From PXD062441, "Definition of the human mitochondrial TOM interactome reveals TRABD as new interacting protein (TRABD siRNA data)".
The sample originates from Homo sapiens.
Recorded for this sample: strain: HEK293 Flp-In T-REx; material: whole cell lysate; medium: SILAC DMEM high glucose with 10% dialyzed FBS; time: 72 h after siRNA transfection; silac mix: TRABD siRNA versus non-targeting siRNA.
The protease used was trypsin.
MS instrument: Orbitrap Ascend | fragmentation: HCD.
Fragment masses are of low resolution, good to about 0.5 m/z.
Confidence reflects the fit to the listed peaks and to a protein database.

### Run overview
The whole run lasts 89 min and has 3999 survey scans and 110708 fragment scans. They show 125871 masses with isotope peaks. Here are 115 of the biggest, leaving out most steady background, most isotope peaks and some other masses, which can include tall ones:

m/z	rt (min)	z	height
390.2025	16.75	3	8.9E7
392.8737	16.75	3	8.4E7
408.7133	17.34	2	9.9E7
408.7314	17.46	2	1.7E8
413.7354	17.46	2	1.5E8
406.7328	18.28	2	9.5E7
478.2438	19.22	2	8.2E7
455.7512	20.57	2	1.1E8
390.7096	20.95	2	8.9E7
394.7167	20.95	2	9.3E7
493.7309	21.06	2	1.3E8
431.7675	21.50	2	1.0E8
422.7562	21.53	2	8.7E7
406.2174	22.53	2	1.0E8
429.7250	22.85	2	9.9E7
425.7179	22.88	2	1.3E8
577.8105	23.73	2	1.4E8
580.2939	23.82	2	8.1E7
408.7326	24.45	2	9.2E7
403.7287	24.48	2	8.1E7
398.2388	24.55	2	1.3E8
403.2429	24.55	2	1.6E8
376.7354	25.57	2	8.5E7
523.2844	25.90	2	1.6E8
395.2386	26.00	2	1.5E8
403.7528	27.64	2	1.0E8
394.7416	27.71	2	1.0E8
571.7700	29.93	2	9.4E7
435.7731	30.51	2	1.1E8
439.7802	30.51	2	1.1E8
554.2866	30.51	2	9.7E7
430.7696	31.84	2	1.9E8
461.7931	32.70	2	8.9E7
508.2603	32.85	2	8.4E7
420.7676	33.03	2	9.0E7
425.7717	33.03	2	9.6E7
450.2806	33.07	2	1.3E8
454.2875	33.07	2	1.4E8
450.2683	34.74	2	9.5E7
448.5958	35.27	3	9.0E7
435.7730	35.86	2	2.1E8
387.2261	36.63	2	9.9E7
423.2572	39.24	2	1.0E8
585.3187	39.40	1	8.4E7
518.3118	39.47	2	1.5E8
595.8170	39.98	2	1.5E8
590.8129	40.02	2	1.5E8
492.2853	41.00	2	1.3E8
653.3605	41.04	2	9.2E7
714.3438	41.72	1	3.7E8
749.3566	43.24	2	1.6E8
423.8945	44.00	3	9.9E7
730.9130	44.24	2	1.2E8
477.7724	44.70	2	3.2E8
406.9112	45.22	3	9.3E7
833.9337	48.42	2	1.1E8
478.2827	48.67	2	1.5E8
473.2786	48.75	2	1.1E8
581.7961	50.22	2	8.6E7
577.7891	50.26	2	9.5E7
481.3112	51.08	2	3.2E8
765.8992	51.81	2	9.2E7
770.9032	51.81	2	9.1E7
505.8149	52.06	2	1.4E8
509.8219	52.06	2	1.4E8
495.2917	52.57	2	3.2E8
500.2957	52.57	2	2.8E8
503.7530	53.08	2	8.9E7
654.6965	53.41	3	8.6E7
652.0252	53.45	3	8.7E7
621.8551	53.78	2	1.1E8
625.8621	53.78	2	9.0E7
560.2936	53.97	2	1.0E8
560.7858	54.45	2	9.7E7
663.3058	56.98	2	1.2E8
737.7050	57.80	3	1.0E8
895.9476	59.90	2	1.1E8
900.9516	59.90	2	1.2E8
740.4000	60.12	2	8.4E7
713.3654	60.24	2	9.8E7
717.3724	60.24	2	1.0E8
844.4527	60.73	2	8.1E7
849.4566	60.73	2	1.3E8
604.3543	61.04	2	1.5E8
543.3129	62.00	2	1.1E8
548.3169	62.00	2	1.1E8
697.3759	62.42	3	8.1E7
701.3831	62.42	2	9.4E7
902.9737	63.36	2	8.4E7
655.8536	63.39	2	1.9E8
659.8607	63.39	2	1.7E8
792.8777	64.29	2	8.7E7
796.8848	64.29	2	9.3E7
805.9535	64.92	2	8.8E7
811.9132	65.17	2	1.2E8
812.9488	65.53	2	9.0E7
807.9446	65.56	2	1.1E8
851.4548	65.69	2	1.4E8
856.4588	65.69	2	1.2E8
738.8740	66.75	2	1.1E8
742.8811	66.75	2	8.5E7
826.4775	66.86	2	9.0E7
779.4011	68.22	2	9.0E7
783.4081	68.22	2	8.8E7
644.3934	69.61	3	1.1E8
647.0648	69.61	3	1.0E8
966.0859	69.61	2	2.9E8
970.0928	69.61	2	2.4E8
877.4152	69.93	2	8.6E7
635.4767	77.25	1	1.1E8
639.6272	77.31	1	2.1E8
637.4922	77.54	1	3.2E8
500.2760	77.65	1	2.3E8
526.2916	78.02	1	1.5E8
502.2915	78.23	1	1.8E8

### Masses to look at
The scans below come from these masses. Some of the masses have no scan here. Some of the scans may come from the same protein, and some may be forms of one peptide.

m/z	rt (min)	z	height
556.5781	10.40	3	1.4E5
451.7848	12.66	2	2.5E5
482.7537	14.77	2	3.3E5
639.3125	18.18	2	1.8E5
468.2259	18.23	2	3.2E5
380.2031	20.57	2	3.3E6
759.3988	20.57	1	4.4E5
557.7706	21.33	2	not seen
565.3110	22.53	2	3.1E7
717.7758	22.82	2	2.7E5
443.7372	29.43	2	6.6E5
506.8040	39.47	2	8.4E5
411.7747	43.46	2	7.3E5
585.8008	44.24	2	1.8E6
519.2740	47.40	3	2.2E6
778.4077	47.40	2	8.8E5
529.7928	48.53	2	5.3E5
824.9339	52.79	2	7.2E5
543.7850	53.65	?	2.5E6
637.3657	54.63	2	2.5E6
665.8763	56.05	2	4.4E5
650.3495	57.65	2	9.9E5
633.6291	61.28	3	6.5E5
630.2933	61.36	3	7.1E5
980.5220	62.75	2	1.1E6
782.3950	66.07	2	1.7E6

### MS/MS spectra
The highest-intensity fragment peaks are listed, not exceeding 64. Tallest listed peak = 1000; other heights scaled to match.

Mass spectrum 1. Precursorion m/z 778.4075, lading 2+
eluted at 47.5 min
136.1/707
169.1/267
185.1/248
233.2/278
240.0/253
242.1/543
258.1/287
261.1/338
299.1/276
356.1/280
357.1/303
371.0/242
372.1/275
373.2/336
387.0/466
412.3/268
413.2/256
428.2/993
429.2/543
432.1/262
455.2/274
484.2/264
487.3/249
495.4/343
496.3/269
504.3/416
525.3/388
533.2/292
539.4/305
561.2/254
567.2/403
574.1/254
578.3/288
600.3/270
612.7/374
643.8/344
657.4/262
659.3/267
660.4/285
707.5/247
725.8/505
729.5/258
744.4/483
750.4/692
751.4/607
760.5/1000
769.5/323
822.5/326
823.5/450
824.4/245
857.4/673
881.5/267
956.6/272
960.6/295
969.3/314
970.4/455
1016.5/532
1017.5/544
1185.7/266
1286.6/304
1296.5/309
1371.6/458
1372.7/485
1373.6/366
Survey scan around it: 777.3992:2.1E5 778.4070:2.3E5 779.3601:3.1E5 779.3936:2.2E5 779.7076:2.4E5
Peptide: LGVTNTIISHYDGR(+10)
Estimated probability: 99%
Labelled peaks: {"imm(Y)": 136.1, "y7": 857.4, "y2 or a3": 242.1, "b13 13C": 1372.7, "y6": 744.4, "b13": 1371.6, "y8": 970.4, "y11++": 643.8, "p-H2O++": 769.5, "y11": 1286.6, "y3": 357.1, "b11++": 600.3, "b9-H2O": 881.5, "y10": 1185.7, "y5": 657.4, "y1": 185.1}

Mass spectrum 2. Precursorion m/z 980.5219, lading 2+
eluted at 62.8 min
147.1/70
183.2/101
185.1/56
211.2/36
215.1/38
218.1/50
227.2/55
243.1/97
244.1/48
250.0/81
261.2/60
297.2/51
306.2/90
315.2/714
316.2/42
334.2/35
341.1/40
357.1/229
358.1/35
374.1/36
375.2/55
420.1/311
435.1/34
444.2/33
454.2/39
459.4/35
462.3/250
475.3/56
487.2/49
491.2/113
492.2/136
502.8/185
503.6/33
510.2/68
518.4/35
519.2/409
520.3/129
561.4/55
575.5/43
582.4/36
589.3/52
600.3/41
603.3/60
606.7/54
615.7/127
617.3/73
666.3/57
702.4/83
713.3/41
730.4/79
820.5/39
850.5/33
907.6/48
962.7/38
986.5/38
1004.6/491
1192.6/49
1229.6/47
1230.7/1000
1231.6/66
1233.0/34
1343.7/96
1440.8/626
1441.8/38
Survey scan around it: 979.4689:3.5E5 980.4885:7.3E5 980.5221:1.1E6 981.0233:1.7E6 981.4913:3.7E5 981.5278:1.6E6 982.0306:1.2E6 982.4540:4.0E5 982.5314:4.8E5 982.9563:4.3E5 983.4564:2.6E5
Peptide: LENYPIPEPGPNEVLLR(+10)
Estimated probability: 99%
Labelled peaks: {"y11": 1230.7, "y13": 1440.8, "y9": 1004.6, "b3": 357.1, "y9++": 502.8, "a4": 492.2, "y11++": 615.7, "b2": 243.1, "y12": 1343.7, "a6": 702.4, "b6": 730.4, "b5": 617.3, "y4": 510.2, "y11 13C": 1231.6, "y1": 185.1, "a5": 589.3, "y8": 907.6, "b6-NH3": 713.3, "b5-NH3": 600.3, "y8++": 454.2, "a2": 215.1, "y13 13C": 1441.8, "y9-H2O": 986.5, "b3 13C": 358.1, "y7": 850.5}

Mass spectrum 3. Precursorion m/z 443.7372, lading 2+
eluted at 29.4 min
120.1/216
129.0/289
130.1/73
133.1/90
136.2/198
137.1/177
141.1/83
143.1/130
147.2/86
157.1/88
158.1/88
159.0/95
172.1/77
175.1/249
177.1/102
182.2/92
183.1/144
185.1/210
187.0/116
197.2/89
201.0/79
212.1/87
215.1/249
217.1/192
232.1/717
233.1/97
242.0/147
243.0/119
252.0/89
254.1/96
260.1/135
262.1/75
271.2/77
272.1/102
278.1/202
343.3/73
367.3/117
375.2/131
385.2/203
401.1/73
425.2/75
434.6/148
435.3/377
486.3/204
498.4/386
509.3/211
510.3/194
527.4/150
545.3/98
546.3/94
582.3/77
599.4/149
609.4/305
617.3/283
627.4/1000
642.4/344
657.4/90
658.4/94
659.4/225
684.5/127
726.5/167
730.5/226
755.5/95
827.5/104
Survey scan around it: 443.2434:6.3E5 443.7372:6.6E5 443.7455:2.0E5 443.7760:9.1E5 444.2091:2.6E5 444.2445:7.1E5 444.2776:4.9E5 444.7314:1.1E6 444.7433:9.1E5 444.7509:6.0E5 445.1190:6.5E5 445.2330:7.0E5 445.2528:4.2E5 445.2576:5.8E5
Peptide: C(cam)VEILSR(+10)
Estimated probability: 99%
Labelled peaks: {"y5": 627.4, "a2": 232.1, "y4": 498.4, "y1": 185.1, "y3": 385.2, "y6": 726.5, "b2-H2O": 242.0, "b2": 260.1, "y3-H2O": 367.3, "y2": 272.1, "y2-H2O": 254.1, "a1": 133.1}

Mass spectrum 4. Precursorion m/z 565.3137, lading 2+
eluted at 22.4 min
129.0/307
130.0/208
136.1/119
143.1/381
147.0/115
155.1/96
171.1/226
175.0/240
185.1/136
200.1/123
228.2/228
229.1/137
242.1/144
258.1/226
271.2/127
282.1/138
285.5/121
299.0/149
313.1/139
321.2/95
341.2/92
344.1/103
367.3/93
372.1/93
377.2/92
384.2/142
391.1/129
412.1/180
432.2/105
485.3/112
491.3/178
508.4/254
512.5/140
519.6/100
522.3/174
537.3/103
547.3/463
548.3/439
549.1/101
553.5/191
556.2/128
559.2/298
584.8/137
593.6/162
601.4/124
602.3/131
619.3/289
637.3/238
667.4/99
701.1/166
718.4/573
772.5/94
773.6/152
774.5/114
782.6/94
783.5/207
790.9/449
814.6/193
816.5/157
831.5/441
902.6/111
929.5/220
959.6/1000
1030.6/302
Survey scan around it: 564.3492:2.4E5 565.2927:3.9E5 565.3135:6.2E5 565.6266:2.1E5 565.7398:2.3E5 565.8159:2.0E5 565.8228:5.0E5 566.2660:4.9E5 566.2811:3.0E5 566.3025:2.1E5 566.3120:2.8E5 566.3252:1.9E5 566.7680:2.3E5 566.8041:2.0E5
Peptide: VAGALVQNTEK
Estimated probability: 99%
Labelled peaks: {"y9": 959.6, "y6": 718.4, "y7": 831.5, "a2": 143.1, "y1-H2O": 129.0, "y10": 1030.6, "y5": 619.3, "b3": 228.2, "b2": 171.1, "y4": 491.3, "y5-NH3": 602.3, "p-H2O++": 556.2, "a4": 271.2, "a3": 200.1, "y1": 147.0, "y8": 902.6, "y3": 377.2}

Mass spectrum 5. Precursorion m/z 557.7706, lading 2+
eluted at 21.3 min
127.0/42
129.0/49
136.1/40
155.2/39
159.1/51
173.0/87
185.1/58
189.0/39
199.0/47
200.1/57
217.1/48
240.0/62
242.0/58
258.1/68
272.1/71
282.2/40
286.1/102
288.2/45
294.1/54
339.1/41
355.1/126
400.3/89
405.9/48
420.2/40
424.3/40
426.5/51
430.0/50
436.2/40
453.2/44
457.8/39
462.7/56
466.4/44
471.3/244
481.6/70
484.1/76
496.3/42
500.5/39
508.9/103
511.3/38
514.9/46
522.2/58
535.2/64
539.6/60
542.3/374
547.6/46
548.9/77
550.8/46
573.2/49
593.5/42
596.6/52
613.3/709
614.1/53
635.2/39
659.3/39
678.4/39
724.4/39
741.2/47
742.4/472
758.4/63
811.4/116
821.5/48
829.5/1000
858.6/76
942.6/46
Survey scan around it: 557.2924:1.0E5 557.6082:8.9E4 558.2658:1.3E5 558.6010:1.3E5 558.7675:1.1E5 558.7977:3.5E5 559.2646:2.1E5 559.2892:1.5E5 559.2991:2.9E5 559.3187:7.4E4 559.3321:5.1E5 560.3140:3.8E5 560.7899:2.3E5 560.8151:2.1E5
Peptide: DGLSEAAAQSR(+10)
Estimated probability: 99%
Labelled peaks: {"y8": 829.5, "y6": 613.3, "y7": 742.4, "y5": 542.3, "y4": 471.3, "b4-H2O": 355.1, "y8-H2O": 811.4, "b3": 286.1, "y3": 400.3, "b2": 173.0, "a3": 258.1, "y1": 185.1, "b6": 573.2, "y9": 942.6, "y4-H2O": 453.2, "b2-H2O": 155.2, "y7-H2O": 724.4}

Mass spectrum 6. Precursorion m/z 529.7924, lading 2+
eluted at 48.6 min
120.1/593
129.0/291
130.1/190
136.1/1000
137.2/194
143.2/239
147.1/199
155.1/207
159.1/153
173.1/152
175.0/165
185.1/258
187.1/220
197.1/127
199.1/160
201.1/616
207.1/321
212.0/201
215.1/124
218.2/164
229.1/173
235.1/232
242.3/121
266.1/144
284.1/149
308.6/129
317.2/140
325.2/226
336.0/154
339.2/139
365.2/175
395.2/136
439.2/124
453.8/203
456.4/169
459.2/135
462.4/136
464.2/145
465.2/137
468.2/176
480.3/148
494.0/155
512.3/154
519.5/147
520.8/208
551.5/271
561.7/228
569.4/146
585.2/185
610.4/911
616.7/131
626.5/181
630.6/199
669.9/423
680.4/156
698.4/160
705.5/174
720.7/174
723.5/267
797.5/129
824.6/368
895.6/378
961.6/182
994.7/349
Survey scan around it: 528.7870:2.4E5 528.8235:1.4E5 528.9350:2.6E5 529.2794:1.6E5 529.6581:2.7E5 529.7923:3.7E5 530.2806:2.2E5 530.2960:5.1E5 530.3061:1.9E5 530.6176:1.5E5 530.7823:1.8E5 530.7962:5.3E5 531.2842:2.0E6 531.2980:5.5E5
Peptide: YATLPNIMK(+8)
Estimated probability: 99%
Labelled peaks: {"y5": 610.4, "y8": 895.6, "y7": 824.6, "a2": 207.1, "y6": 723.5, "b2": 235.1, "p-H2O++": 520.8, "y1": 155.1}

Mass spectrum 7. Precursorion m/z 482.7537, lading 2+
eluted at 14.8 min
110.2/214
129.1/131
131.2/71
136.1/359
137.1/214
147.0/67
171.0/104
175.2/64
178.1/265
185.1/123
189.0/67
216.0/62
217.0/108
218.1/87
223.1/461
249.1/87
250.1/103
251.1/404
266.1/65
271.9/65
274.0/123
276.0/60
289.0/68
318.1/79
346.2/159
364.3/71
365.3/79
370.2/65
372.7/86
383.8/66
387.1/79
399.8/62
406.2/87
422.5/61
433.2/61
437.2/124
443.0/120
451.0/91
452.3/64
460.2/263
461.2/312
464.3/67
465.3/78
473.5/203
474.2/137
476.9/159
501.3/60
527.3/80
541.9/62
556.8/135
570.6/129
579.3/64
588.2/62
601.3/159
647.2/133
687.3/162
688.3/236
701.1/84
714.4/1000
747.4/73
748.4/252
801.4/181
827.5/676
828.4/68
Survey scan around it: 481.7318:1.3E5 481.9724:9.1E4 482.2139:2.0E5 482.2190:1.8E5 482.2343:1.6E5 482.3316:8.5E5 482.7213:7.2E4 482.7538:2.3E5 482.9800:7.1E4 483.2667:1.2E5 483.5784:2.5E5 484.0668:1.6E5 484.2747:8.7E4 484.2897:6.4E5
Peptide: HLLQQC(cam)R(+10)
Estimated probability: 99%
Labelled peaks: {"y5": 714.4, "y6": 827.5, "a2": 223.1, "b2": 251.1, "y4": 601.3, "b3-H2O": 346.2, "y1": 185.1, "b3": 364.3, "y6 13C": 828.4, "a4": 464.3}

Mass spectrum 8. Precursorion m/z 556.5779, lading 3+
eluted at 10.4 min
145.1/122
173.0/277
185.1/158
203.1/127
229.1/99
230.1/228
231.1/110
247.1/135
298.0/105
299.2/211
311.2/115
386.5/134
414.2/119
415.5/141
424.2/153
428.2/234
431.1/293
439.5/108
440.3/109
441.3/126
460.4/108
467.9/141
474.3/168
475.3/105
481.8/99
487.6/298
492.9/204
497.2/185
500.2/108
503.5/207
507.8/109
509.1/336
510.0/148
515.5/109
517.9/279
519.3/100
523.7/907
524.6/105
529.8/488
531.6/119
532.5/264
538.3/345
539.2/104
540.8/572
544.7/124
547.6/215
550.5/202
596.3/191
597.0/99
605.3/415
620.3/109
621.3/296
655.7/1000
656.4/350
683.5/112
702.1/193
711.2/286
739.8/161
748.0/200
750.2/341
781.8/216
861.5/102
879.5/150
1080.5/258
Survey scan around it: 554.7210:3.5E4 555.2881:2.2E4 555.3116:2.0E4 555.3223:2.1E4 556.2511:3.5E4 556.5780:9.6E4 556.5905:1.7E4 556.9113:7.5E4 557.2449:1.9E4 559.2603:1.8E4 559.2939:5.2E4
Peptide: DGGQTESNEEGK(+8)ENR(+10)
Estimated probability: 99%
Labelled peaks: {"y11++": 655.7, "y9++": 540.8, "y10++": 605.3, "y6": 750.2, "y5": 621.3, "b2": 173.0, "y9": 1080.5, "y3": 428.2, "b3": 230.1, "y2": 299.2, "y8++": 497.2, "y1": 185.1, "y7": 879.5, "a2": 145.1, "y5++": 311.2, "y7++": 440.3}

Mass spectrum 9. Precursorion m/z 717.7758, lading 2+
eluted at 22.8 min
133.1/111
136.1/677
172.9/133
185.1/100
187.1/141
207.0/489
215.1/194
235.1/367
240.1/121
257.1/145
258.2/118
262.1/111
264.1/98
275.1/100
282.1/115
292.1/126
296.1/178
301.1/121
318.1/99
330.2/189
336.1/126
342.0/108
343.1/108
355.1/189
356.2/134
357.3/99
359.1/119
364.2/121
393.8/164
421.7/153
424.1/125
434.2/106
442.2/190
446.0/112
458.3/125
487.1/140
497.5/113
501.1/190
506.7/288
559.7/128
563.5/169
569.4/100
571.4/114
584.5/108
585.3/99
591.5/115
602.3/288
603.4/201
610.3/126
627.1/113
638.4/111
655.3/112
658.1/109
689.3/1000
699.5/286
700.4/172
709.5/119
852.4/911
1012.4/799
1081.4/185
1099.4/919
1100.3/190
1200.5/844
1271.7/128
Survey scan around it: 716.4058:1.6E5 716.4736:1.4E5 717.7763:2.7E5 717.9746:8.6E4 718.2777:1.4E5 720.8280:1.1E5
Peptide: YATSC(cam)YSC(cam)C(cam)PR(+10)
Estimated probability: 99%
Labelled peaks: {"y5": 689.3, "y8": 1099.4, "y6": 852.4, "y9": 1200.5, "y7": 1012.4, "a2": 207.0, "b2": 235.1, "y4": 602.3, "y3": 442.2, "y8 13C": 1100.3, "y8-H2O": 1081.4, "b3": 336.1, "y2": 282.1, "y1": 185.1, "b3-H2O": 318.1, "y2-H2O": 264.1}

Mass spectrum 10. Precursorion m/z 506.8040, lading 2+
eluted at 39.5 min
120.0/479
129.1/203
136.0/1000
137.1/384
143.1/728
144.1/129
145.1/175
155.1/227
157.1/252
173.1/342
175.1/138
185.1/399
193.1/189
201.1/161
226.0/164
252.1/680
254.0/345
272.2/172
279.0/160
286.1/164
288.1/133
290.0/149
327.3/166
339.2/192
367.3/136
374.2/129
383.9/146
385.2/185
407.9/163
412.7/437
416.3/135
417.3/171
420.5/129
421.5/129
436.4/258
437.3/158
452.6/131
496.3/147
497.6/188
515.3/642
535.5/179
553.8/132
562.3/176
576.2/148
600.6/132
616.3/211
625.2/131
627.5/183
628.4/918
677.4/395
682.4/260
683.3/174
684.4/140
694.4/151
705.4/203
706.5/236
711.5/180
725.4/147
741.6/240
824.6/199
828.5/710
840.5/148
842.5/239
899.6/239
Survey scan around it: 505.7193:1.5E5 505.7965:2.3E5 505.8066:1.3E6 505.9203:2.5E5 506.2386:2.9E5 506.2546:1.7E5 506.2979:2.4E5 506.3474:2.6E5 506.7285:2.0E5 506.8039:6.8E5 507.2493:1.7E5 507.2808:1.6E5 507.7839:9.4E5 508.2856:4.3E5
Peptide: LASILTSAAR(+10)
Estimated probability: 99%
Labelled peaks: {"y6": 628.4, "y8": 828.5, "y5": 515.3, "y1": 185.1, "a2": 157.1, "y7": 741.6, "y9": 899.6, "b4": 385.2, "b3": 272.2, "y3": 327.3, "b4-H2O": 367.3}

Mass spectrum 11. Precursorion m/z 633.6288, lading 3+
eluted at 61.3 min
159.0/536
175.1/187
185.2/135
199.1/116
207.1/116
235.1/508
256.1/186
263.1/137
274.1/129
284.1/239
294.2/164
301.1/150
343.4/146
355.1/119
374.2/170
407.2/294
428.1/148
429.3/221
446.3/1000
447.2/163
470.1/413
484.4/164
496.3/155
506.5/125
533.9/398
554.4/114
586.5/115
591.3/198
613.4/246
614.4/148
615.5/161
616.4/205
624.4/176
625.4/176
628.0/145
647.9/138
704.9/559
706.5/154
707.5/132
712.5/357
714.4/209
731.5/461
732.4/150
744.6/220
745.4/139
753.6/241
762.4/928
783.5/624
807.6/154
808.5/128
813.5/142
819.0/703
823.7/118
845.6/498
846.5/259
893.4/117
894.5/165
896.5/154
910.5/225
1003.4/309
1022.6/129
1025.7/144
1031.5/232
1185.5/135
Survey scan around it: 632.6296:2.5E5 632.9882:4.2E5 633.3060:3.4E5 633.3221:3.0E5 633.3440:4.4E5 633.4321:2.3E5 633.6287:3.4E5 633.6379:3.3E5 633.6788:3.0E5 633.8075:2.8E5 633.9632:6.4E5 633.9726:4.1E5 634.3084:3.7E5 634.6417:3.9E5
Peptide: HSMNPFC(cam)EIAVEEAVR(+10)
Estimated probability: 99%
Labelled peaks: {"y7": 783.5, "b4": 470.1, "y6": 712.5, "b8": 1003.4, "y5": 613.4, "y2 or b5++": 284.1, "b6": 714.4, "y4": 484.4, "y8": 896.5, "p-H2O+++": 628.0, "y9": 1025.7, "y1": 185.2, "y10": 1185.5, "y3": 355.1, "b2-H2O": 207.1}

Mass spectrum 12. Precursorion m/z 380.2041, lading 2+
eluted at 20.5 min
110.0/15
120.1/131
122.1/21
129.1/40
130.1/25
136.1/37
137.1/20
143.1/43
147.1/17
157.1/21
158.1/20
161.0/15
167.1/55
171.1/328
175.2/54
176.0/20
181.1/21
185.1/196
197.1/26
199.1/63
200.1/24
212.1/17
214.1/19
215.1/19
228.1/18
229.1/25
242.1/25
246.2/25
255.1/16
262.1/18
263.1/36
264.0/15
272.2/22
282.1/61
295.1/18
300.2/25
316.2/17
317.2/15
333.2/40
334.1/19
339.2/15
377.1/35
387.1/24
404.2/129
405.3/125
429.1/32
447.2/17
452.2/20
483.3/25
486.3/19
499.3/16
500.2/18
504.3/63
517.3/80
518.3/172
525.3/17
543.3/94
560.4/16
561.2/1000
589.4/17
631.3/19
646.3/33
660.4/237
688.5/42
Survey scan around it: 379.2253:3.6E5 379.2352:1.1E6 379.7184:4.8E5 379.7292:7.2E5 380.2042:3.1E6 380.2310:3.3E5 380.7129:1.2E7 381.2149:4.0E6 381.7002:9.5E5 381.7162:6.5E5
Peptide: VVGGFDR(+10)
Estimated probability: 99%
Labelled peaks: {"y5": 561.2, "a2": 171.1, "y6": 660.4, "y1": 185.1, "imm(F)": 120.1, "y5-H2O": 543.3, "y4": 504.3, "b2": 199.1, "y2-H2O": 282.1, "y1-H2O": 167.1, "y3-H2O": 429.1, "y2": 300.2, "b2-H2O": 181.1}

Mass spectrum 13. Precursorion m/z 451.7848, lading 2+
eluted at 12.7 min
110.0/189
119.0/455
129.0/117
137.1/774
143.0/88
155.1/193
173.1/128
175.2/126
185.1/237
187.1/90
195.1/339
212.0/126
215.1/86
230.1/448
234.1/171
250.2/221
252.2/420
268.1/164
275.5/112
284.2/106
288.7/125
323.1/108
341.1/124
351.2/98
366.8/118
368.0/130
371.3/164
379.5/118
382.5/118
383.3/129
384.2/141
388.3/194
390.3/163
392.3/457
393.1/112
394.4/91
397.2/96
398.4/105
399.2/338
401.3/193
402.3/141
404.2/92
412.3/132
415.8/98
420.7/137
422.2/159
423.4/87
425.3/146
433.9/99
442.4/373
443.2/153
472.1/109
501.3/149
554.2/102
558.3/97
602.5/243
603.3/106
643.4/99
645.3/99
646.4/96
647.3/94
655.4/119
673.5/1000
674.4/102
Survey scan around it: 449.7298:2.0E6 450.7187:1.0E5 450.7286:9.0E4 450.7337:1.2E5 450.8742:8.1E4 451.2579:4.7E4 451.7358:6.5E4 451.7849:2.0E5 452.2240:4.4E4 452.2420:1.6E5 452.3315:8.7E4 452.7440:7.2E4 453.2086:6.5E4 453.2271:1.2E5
Peptide: TQATLK(+8)PK(+8)
Estimated probability: 99%
Labelled peaks: {"y6": 673.5, "y1-H2O": 137.1, "b2": 230.1, "y2": 252.2, "p-H2O++": 442.4, "y5": 602.5, "y3": 388.3, "y1": 155.1, "y3-NH3": 371.3, "y4": 501.3, "b4-H2O": 384.2, "y6-H2O": 655.4, "b3-NH3": 284.2, "y5 13C": 603.3, "y6 13C": 674.4}

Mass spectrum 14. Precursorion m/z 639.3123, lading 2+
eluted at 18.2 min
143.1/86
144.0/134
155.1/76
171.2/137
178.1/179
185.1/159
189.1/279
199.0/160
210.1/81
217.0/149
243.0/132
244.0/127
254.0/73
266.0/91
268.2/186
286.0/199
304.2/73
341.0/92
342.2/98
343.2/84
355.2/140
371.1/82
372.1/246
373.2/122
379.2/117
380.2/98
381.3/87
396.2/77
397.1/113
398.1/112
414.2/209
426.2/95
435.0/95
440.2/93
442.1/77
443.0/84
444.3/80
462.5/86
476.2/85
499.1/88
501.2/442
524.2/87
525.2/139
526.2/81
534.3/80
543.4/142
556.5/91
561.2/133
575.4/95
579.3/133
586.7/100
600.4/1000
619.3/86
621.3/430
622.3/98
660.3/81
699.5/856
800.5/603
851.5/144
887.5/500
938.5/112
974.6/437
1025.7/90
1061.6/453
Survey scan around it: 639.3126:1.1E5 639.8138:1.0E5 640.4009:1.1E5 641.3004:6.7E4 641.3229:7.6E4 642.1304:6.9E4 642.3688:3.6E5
Peptide: DTSSSTVVSTQR(+10)
Estimated probability: 99%
Labelled peaks: {"y5": 600.4, "y6": 699.5, "y7": 800.5, "y8": 887.5, "y10": 1061.6, "y4": 501.2, "y9": 974.6, "a2": 189.1, "y3": 414.2, "y1": 185.1, "b2": 217.0, "b6-H2O": 561.2, "b6": 579.3, "b7-H2O": 660.3, "y3-H2O": 396.2, "b3": 304.2}

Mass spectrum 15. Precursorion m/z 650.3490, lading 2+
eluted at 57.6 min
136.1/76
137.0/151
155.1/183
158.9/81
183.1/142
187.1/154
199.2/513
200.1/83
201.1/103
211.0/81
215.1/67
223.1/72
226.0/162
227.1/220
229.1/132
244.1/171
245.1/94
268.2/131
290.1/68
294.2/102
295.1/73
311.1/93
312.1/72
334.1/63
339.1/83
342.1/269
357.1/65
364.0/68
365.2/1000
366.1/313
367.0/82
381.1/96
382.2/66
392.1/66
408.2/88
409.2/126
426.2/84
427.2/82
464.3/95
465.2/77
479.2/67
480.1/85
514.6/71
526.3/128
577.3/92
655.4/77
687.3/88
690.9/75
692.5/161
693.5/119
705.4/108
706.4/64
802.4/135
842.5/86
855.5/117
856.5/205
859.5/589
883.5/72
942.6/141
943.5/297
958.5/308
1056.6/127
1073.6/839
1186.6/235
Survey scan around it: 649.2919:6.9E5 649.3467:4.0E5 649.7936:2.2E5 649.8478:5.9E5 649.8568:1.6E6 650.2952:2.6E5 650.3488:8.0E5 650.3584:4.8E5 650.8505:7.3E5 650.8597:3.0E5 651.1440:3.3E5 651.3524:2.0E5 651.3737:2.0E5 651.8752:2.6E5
Peptide: ILDVGFEEELK(+8)
Estimated probability: 99%
Labelled peaks: {"y9": 1073.6, "y7": 859.5, "a2": 199.2, "y8": 958.5, "b3": 342.1, "y10": 1186.6, "b2": 227.1, "y1": 155.1, "y1-H2O": 137.0, "y6": 802.4, "y2": 268.2, "y4": 526.3, "y5": 655.4}

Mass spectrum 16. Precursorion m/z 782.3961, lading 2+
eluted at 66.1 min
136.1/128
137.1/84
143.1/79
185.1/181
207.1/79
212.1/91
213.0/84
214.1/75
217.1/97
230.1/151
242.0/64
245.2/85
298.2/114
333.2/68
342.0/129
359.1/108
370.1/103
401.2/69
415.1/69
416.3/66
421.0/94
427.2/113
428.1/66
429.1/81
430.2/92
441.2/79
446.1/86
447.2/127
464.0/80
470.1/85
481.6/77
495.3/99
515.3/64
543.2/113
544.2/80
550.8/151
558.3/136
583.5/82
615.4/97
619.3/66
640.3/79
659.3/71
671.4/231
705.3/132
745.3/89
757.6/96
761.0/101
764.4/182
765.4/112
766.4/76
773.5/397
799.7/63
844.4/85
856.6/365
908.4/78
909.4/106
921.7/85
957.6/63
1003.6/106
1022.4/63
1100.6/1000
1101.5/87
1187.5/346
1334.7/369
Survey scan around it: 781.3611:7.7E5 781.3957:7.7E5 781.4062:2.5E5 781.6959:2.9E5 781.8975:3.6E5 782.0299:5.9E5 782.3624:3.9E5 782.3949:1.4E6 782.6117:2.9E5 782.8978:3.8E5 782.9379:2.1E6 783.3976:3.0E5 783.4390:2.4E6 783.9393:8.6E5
Peptide: QTFSPFGQIMEIR(+10)
Estimated probability: 99%
Labelled peaks: {"y9": 1100.6, "p-H2O++": 773.5, "y11": 1334.7, "y7": 856.6, "y10": 1187.5, "y5": 671.4, "y1": 185.1, "b2": 230.1, "y9++": 550.8, "y4": 558.3, "b4-NH3": 447.2, "y2": 298.2, "y3": 427.2, "b5-H2O": 543.2, "b3-H2O": 359.1, "y8": 1003.6, "b2-H2O": 212.1, "y9 13C": 1101.5}

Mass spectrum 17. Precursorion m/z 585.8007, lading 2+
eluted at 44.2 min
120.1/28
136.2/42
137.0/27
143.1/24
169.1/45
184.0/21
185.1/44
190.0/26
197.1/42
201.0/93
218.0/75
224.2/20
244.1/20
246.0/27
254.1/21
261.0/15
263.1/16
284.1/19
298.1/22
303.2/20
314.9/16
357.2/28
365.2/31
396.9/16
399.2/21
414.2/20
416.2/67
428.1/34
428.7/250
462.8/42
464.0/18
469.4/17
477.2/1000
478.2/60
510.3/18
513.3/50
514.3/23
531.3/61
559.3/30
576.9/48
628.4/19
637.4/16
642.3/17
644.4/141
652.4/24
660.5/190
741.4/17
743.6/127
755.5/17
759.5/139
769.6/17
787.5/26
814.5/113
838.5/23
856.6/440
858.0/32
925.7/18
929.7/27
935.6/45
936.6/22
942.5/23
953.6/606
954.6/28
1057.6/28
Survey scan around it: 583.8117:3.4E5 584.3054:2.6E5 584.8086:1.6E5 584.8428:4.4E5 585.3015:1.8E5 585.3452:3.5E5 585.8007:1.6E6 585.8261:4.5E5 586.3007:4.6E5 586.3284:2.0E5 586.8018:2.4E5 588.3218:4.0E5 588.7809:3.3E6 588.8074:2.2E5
Peptide: GC(cam)PPVFNTLR(+10)
Estimated probability: 99%
Labelled peaks: {"y8++": 477.2, "y8": 953.6, "y7": 856.6, "y7++": 428.7, "y5": 660.5, "y6": 759.5, "b2-NH3": 201.0, "b2": 218.0, "y4": 513.3, "p-H2O++": 576.9, "y8-H2O": 935.6, "y1": 185.1, "y8 13C": 954.6, "imm(F)": 120.1, "a2": 190.0, "y7-H2O": 838.5, "y4 13C": 514.3, "y3": 399.2}

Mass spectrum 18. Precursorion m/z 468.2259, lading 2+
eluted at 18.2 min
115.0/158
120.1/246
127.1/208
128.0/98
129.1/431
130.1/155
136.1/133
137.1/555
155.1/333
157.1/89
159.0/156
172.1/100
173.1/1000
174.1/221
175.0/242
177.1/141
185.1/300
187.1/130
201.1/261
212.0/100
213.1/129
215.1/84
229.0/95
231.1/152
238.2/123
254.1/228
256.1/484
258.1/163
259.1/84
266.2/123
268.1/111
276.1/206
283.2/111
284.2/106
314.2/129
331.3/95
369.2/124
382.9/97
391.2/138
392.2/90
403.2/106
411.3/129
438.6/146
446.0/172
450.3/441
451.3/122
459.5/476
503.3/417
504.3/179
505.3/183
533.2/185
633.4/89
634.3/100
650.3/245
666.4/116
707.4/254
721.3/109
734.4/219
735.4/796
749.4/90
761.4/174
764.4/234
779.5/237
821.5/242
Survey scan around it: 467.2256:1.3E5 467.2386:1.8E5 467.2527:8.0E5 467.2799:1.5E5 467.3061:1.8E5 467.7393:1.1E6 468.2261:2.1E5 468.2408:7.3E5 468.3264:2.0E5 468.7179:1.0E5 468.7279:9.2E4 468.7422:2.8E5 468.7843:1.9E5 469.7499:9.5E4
Peptide: GGGGGFGYQK(+8)
Estimated probability: 99%
Labelled peaks: {"y1-H2O": 137.1, "p-H2O++": 459.5, "y4": 503.3, "y1": 155.1, "a4": 201.1, "y6": 707.4, "imm(F)": 120.1, "y5": 650.3, "y8": 821.5, "y7": 764.4, "y4 13C": 504.3, "b2": 115.0, "imm(Y)": 136.1, "y8++": 411.3, "y2-NH3": 266.2, "y2": 283.2, "b5-H2O": 268.1, "b3": 172.1, "y7++": 382.9, "b4": 229.0, "y5-NH3": 633.4}

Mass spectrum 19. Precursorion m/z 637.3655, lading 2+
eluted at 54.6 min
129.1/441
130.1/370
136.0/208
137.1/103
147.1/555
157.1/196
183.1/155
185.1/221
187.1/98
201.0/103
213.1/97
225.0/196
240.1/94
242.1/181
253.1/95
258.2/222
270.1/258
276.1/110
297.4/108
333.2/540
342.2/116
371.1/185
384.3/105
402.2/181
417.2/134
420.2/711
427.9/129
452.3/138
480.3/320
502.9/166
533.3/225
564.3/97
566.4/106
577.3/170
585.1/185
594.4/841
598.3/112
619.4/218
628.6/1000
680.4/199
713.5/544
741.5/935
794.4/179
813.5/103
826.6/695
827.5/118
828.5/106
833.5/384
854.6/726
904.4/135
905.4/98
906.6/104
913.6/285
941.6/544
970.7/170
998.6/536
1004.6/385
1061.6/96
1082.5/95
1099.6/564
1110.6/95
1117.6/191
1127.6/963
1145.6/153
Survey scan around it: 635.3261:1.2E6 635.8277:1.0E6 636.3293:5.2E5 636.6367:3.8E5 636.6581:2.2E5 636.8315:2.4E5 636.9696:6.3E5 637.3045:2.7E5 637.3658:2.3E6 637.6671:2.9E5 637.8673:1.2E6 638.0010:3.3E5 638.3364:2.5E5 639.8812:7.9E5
Peptide: RLPLNFLSGEK
Estimated probability: 99%
Labelled peaks: {"p-H2O++": 628.6, "b10": 1127.6, "b6": 741.5, "b5": 594.4, "b7": 854.6, "y4": 420.2, "y1": 147.1, "b8": 941.6, "y3": 333.2, "b9": 998.6, "a1": 129.1, "y9": 1004.6, "b4": 480.3, "b2": 270.1, "y5": 533.3, "y2-H2O or y5-H2O++": 258.2, "y6": 680.4, "y10": 1117.6, "a2": 242.1, "y4-H2O": 402.2, "y7": 794.4, "b5-NH3": 577.3, "y9++": 502.9, "a4": 452.3, "y2": 276.1, "a5": 566.4, "b2-NH3": 253.1, "b10-NH3": 1110.6}

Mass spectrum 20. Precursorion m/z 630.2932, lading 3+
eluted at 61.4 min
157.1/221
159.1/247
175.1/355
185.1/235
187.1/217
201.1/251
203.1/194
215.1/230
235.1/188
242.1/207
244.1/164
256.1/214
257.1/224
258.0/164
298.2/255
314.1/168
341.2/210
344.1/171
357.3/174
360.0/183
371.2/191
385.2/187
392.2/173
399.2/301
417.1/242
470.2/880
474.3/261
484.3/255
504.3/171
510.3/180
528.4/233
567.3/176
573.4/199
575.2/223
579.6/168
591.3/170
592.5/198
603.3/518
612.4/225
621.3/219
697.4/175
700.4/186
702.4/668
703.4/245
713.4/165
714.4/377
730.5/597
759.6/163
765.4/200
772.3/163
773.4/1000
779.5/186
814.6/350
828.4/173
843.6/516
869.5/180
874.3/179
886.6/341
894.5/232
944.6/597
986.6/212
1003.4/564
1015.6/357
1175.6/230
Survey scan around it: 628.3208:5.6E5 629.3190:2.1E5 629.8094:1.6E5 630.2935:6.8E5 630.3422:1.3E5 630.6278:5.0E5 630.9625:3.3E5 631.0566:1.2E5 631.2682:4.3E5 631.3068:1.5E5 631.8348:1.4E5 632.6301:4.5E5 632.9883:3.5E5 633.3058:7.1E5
Compared with scan 11, the neutral mass is about 10.01 Da lighter. Shared peaks include scan 11's b4, b6 and b8. Moved by the same mass: scan 11's y1 to 175.1, y4 to 474.3, y5 to 603.3, y6 to 702.4, y7 to 773.4.
Peptide: HSMNPFC(cam)EIAVEEAVR
Estimated probability: 99%
Labelled peaks: {"y7": 773.4, "b4": 470.2, "y6": 702.4, "b8": 1003.4, "y5": 603.3, "b6": 714.4, "y9": 1015.6, "y1": 175.1, "y8": 886.6, "y4": 474.3, "y6 13C": 703.4, "y10": 1175.6, "y1-H2O": 157.1, "y8-NH3": 869.5, "b7": 874.3, "b5": 567.3}

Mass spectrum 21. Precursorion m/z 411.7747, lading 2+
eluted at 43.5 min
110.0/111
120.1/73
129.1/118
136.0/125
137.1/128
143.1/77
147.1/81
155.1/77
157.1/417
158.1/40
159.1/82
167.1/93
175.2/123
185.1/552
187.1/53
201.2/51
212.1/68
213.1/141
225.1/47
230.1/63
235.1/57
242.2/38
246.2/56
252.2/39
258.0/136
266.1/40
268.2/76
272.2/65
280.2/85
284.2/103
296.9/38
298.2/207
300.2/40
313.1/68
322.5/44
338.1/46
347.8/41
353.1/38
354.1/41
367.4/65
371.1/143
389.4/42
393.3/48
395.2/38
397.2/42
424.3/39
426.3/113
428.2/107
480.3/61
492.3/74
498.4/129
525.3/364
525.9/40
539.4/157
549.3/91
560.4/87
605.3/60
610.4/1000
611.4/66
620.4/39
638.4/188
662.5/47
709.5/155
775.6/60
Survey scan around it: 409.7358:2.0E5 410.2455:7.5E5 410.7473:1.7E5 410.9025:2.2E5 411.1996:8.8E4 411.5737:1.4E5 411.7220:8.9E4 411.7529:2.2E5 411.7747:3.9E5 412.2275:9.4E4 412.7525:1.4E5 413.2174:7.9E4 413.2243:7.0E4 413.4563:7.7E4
Peptide: LVALQLR(+10)
Estimated probability: 99%
Labelled peaks: {"y5": 610.4, "y1 or a2": 185.1, "b5": 525.3, "y2": 298.2, "b6": 638.4, "y4": 539.4, "y6": 709.5, "b2": 213.1, "y3": 426.3, "b3": 284.2, "y1-H2O": 167.1, "y2-H2O": 280.2, "y5 13C": 611.4, "b3-H2O": 266.1, "b6-H2O": 620.4}

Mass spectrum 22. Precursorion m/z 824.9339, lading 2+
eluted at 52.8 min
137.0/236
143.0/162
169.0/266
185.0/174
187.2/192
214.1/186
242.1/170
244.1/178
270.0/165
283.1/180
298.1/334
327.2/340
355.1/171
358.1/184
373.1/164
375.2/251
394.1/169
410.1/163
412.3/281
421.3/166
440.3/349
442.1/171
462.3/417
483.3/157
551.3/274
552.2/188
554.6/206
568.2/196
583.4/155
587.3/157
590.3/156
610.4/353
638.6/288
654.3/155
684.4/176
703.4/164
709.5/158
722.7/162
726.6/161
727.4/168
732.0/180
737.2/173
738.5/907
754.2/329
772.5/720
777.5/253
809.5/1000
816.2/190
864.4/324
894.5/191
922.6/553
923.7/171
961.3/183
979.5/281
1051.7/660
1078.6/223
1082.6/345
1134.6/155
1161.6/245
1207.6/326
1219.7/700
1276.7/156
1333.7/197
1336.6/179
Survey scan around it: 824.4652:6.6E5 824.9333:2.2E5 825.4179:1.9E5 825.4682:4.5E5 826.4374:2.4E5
Peptide: VSEGGPAEIAGLQIGDK(+8)
Estimated probability: 99%
Labelled peaks: {"y8": 809.5, "y7": 738.5, "y12": 1219.7, "y10": 1051.7, "y9": 922.6, "y12++": 610.4, "y4": 440.3, "y3": 327.2, "b3-H2O": 298.1, "y5-NH3": 551.3, "b2-H2O": 169.0, "y14": 1333.7, "y5": 568.2, "b2": 187.2, "p-H2O++": 816.2, "y15++": 732.0, "y9 13C": 923.7, "b8": 727.4, "y2": 270.0, "b4": 373.1, "y13": 1276.7}

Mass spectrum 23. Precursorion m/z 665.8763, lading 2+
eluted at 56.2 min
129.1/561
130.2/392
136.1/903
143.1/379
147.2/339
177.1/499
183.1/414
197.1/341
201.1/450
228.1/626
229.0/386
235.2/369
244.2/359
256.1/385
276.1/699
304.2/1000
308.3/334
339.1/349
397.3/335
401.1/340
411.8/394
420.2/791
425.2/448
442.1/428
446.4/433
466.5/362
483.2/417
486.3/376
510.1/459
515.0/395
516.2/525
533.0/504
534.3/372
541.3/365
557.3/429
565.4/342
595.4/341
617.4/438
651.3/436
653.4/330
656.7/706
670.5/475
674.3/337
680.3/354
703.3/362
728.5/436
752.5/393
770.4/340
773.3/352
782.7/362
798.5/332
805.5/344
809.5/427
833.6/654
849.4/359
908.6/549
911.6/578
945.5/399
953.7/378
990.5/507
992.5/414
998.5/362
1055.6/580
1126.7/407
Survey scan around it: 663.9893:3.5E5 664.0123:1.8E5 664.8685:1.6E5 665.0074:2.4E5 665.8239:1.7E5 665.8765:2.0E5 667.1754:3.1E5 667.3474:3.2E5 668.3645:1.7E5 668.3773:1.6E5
Against scan 19, this peptide measures about 57.02 Da heavier. The peaks in common include that scan's y1, y2, y4, y5 and y6. Shifted by that mass: scan 19's b5 to 651.3, b6 to 798.5, b7 to 911.6, b8 to 998.5, b9 to 1055.6.
Peptide: (cam)-RLPLNFLSGEK
Estimated probability: 60%
Labelled peaks: {"y4": 420.2, "p-H2O++": 656.7, "y2": 276.1, "b9": 1055.6, "b7": 911.6, "y5": 533.0, "b5": 651.3, "b8": 998.5, "y6": 680.3, "y1": 147.2, "b6": 798.5}

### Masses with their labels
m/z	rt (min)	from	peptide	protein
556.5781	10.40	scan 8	DGGQTESNEEGK(+8)ENR(+10)	UBAP2L
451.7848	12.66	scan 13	TQATLK(+8)PK(+8)	NOP2
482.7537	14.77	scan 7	HLLQQC(cam)R(+10)	PPP6R1
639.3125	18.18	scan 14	DTSSSTVVSTQR(+10)	TIA1
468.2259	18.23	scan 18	GGGGGFGYQK(+8)	DDX18
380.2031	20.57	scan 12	VVGGFDR(+10)	NOP2
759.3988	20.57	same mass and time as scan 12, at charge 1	VVGGFDR(+10)	NOP2
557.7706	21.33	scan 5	DGLSEAAAQSR(+10)	COASY
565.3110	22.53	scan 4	VAGALVQNTEK	PPP6R1
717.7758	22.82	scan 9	YATSC(cam)YSC(cam)C(cam)PR(+10)	COASY
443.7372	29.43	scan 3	C(cam)VEILSR(+10)	ILVBL
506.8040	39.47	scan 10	LASILTSAAR(+10)	COASY
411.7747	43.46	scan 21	LVALQLR(+10)	PSMG2
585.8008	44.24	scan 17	GC(cam)PPVFNTLR(+10)	NAA15
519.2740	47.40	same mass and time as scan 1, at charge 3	LGVTNTIISHYDGR(+10)	NOP2
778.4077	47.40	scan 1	LGVTNTIISHYDGR(+10)	NOP2
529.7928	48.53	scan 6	YATLPNIMK(+8)	ETFB
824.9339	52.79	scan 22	VSEGGPAEIAGLQIGDK(+8)	TAX1BP3
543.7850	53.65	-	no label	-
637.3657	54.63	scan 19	RLPLNFLSGEK	NAA15
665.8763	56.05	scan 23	(cam)-RLPLNFLSGEK (uncertain)	NAA15, if the peptide is right
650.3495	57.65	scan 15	ILDVGFEEELK(+8)	DDX18
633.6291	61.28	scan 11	HSMNPFC(cam)EIAVEEAVR(+10)	ETFB
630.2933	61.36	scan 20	HSMNPFC(cam)EIAVEEAVR	ETFB
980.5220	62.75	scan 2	LENYPIPEPGPNEVLLR(+10)	SORD
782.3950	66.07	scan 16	QTFSPFGQIMEIR(+10)	TIA1 (or a close relative)

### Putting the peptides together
- Scans 1, 12 and 13: 3 peptides of 28S rRNA (cytosine(4447)-C(5))-methyltransferase (NOP2, P46087). These scans cover residues 432-445, 450-456 and 736-743 of its 812 residues.
- Scans 4 and 7: 2 peptides of Serine/threonine-protein phosphatase 6 regulatory subunit 1 (PPP6R1, Q9UPN7). These scans cover residues 432-438 and 470-480 of its 881 residues.
- Scans 5, 9 and 10: 3 peptides of Bifunctional coenzyme A synthase (COASY, Q13057). These scans cover residues 22-31, 136-146 and 504-514 of its 564 residues.
- Scans 6, 11 and 20: 2 peptides of Electron transfer flavoprotein subunit beta (ETFB, P38117). These scans cover residues 36-51 and 192-200 of its 255 residues.
- Scans 14 and 16: 2 peptides of Cytotoxic granule associated RNA binding protein TIA1 (TIA1, P31483). These scans cover residues 90-101 and 232-244 of its 386 residues. 1 of the peptides could also come from a close relative.
- Scans 15 and 18: 2 peptides of ATP-dependent RNA helicase DDX18 (DDX18, Q9NVP1). These scans cover residues 338-348 and 636-645 of its 670 residues.
- Scans 17 and 19: 2 peptides of N-alpha-acetyltransferase 15, NatA auxiliary subunit (NAA15, Q9BXJ9). These scans cover residues 295-305 and 321-330 of its 866 residues. Scan 23 may belong here too.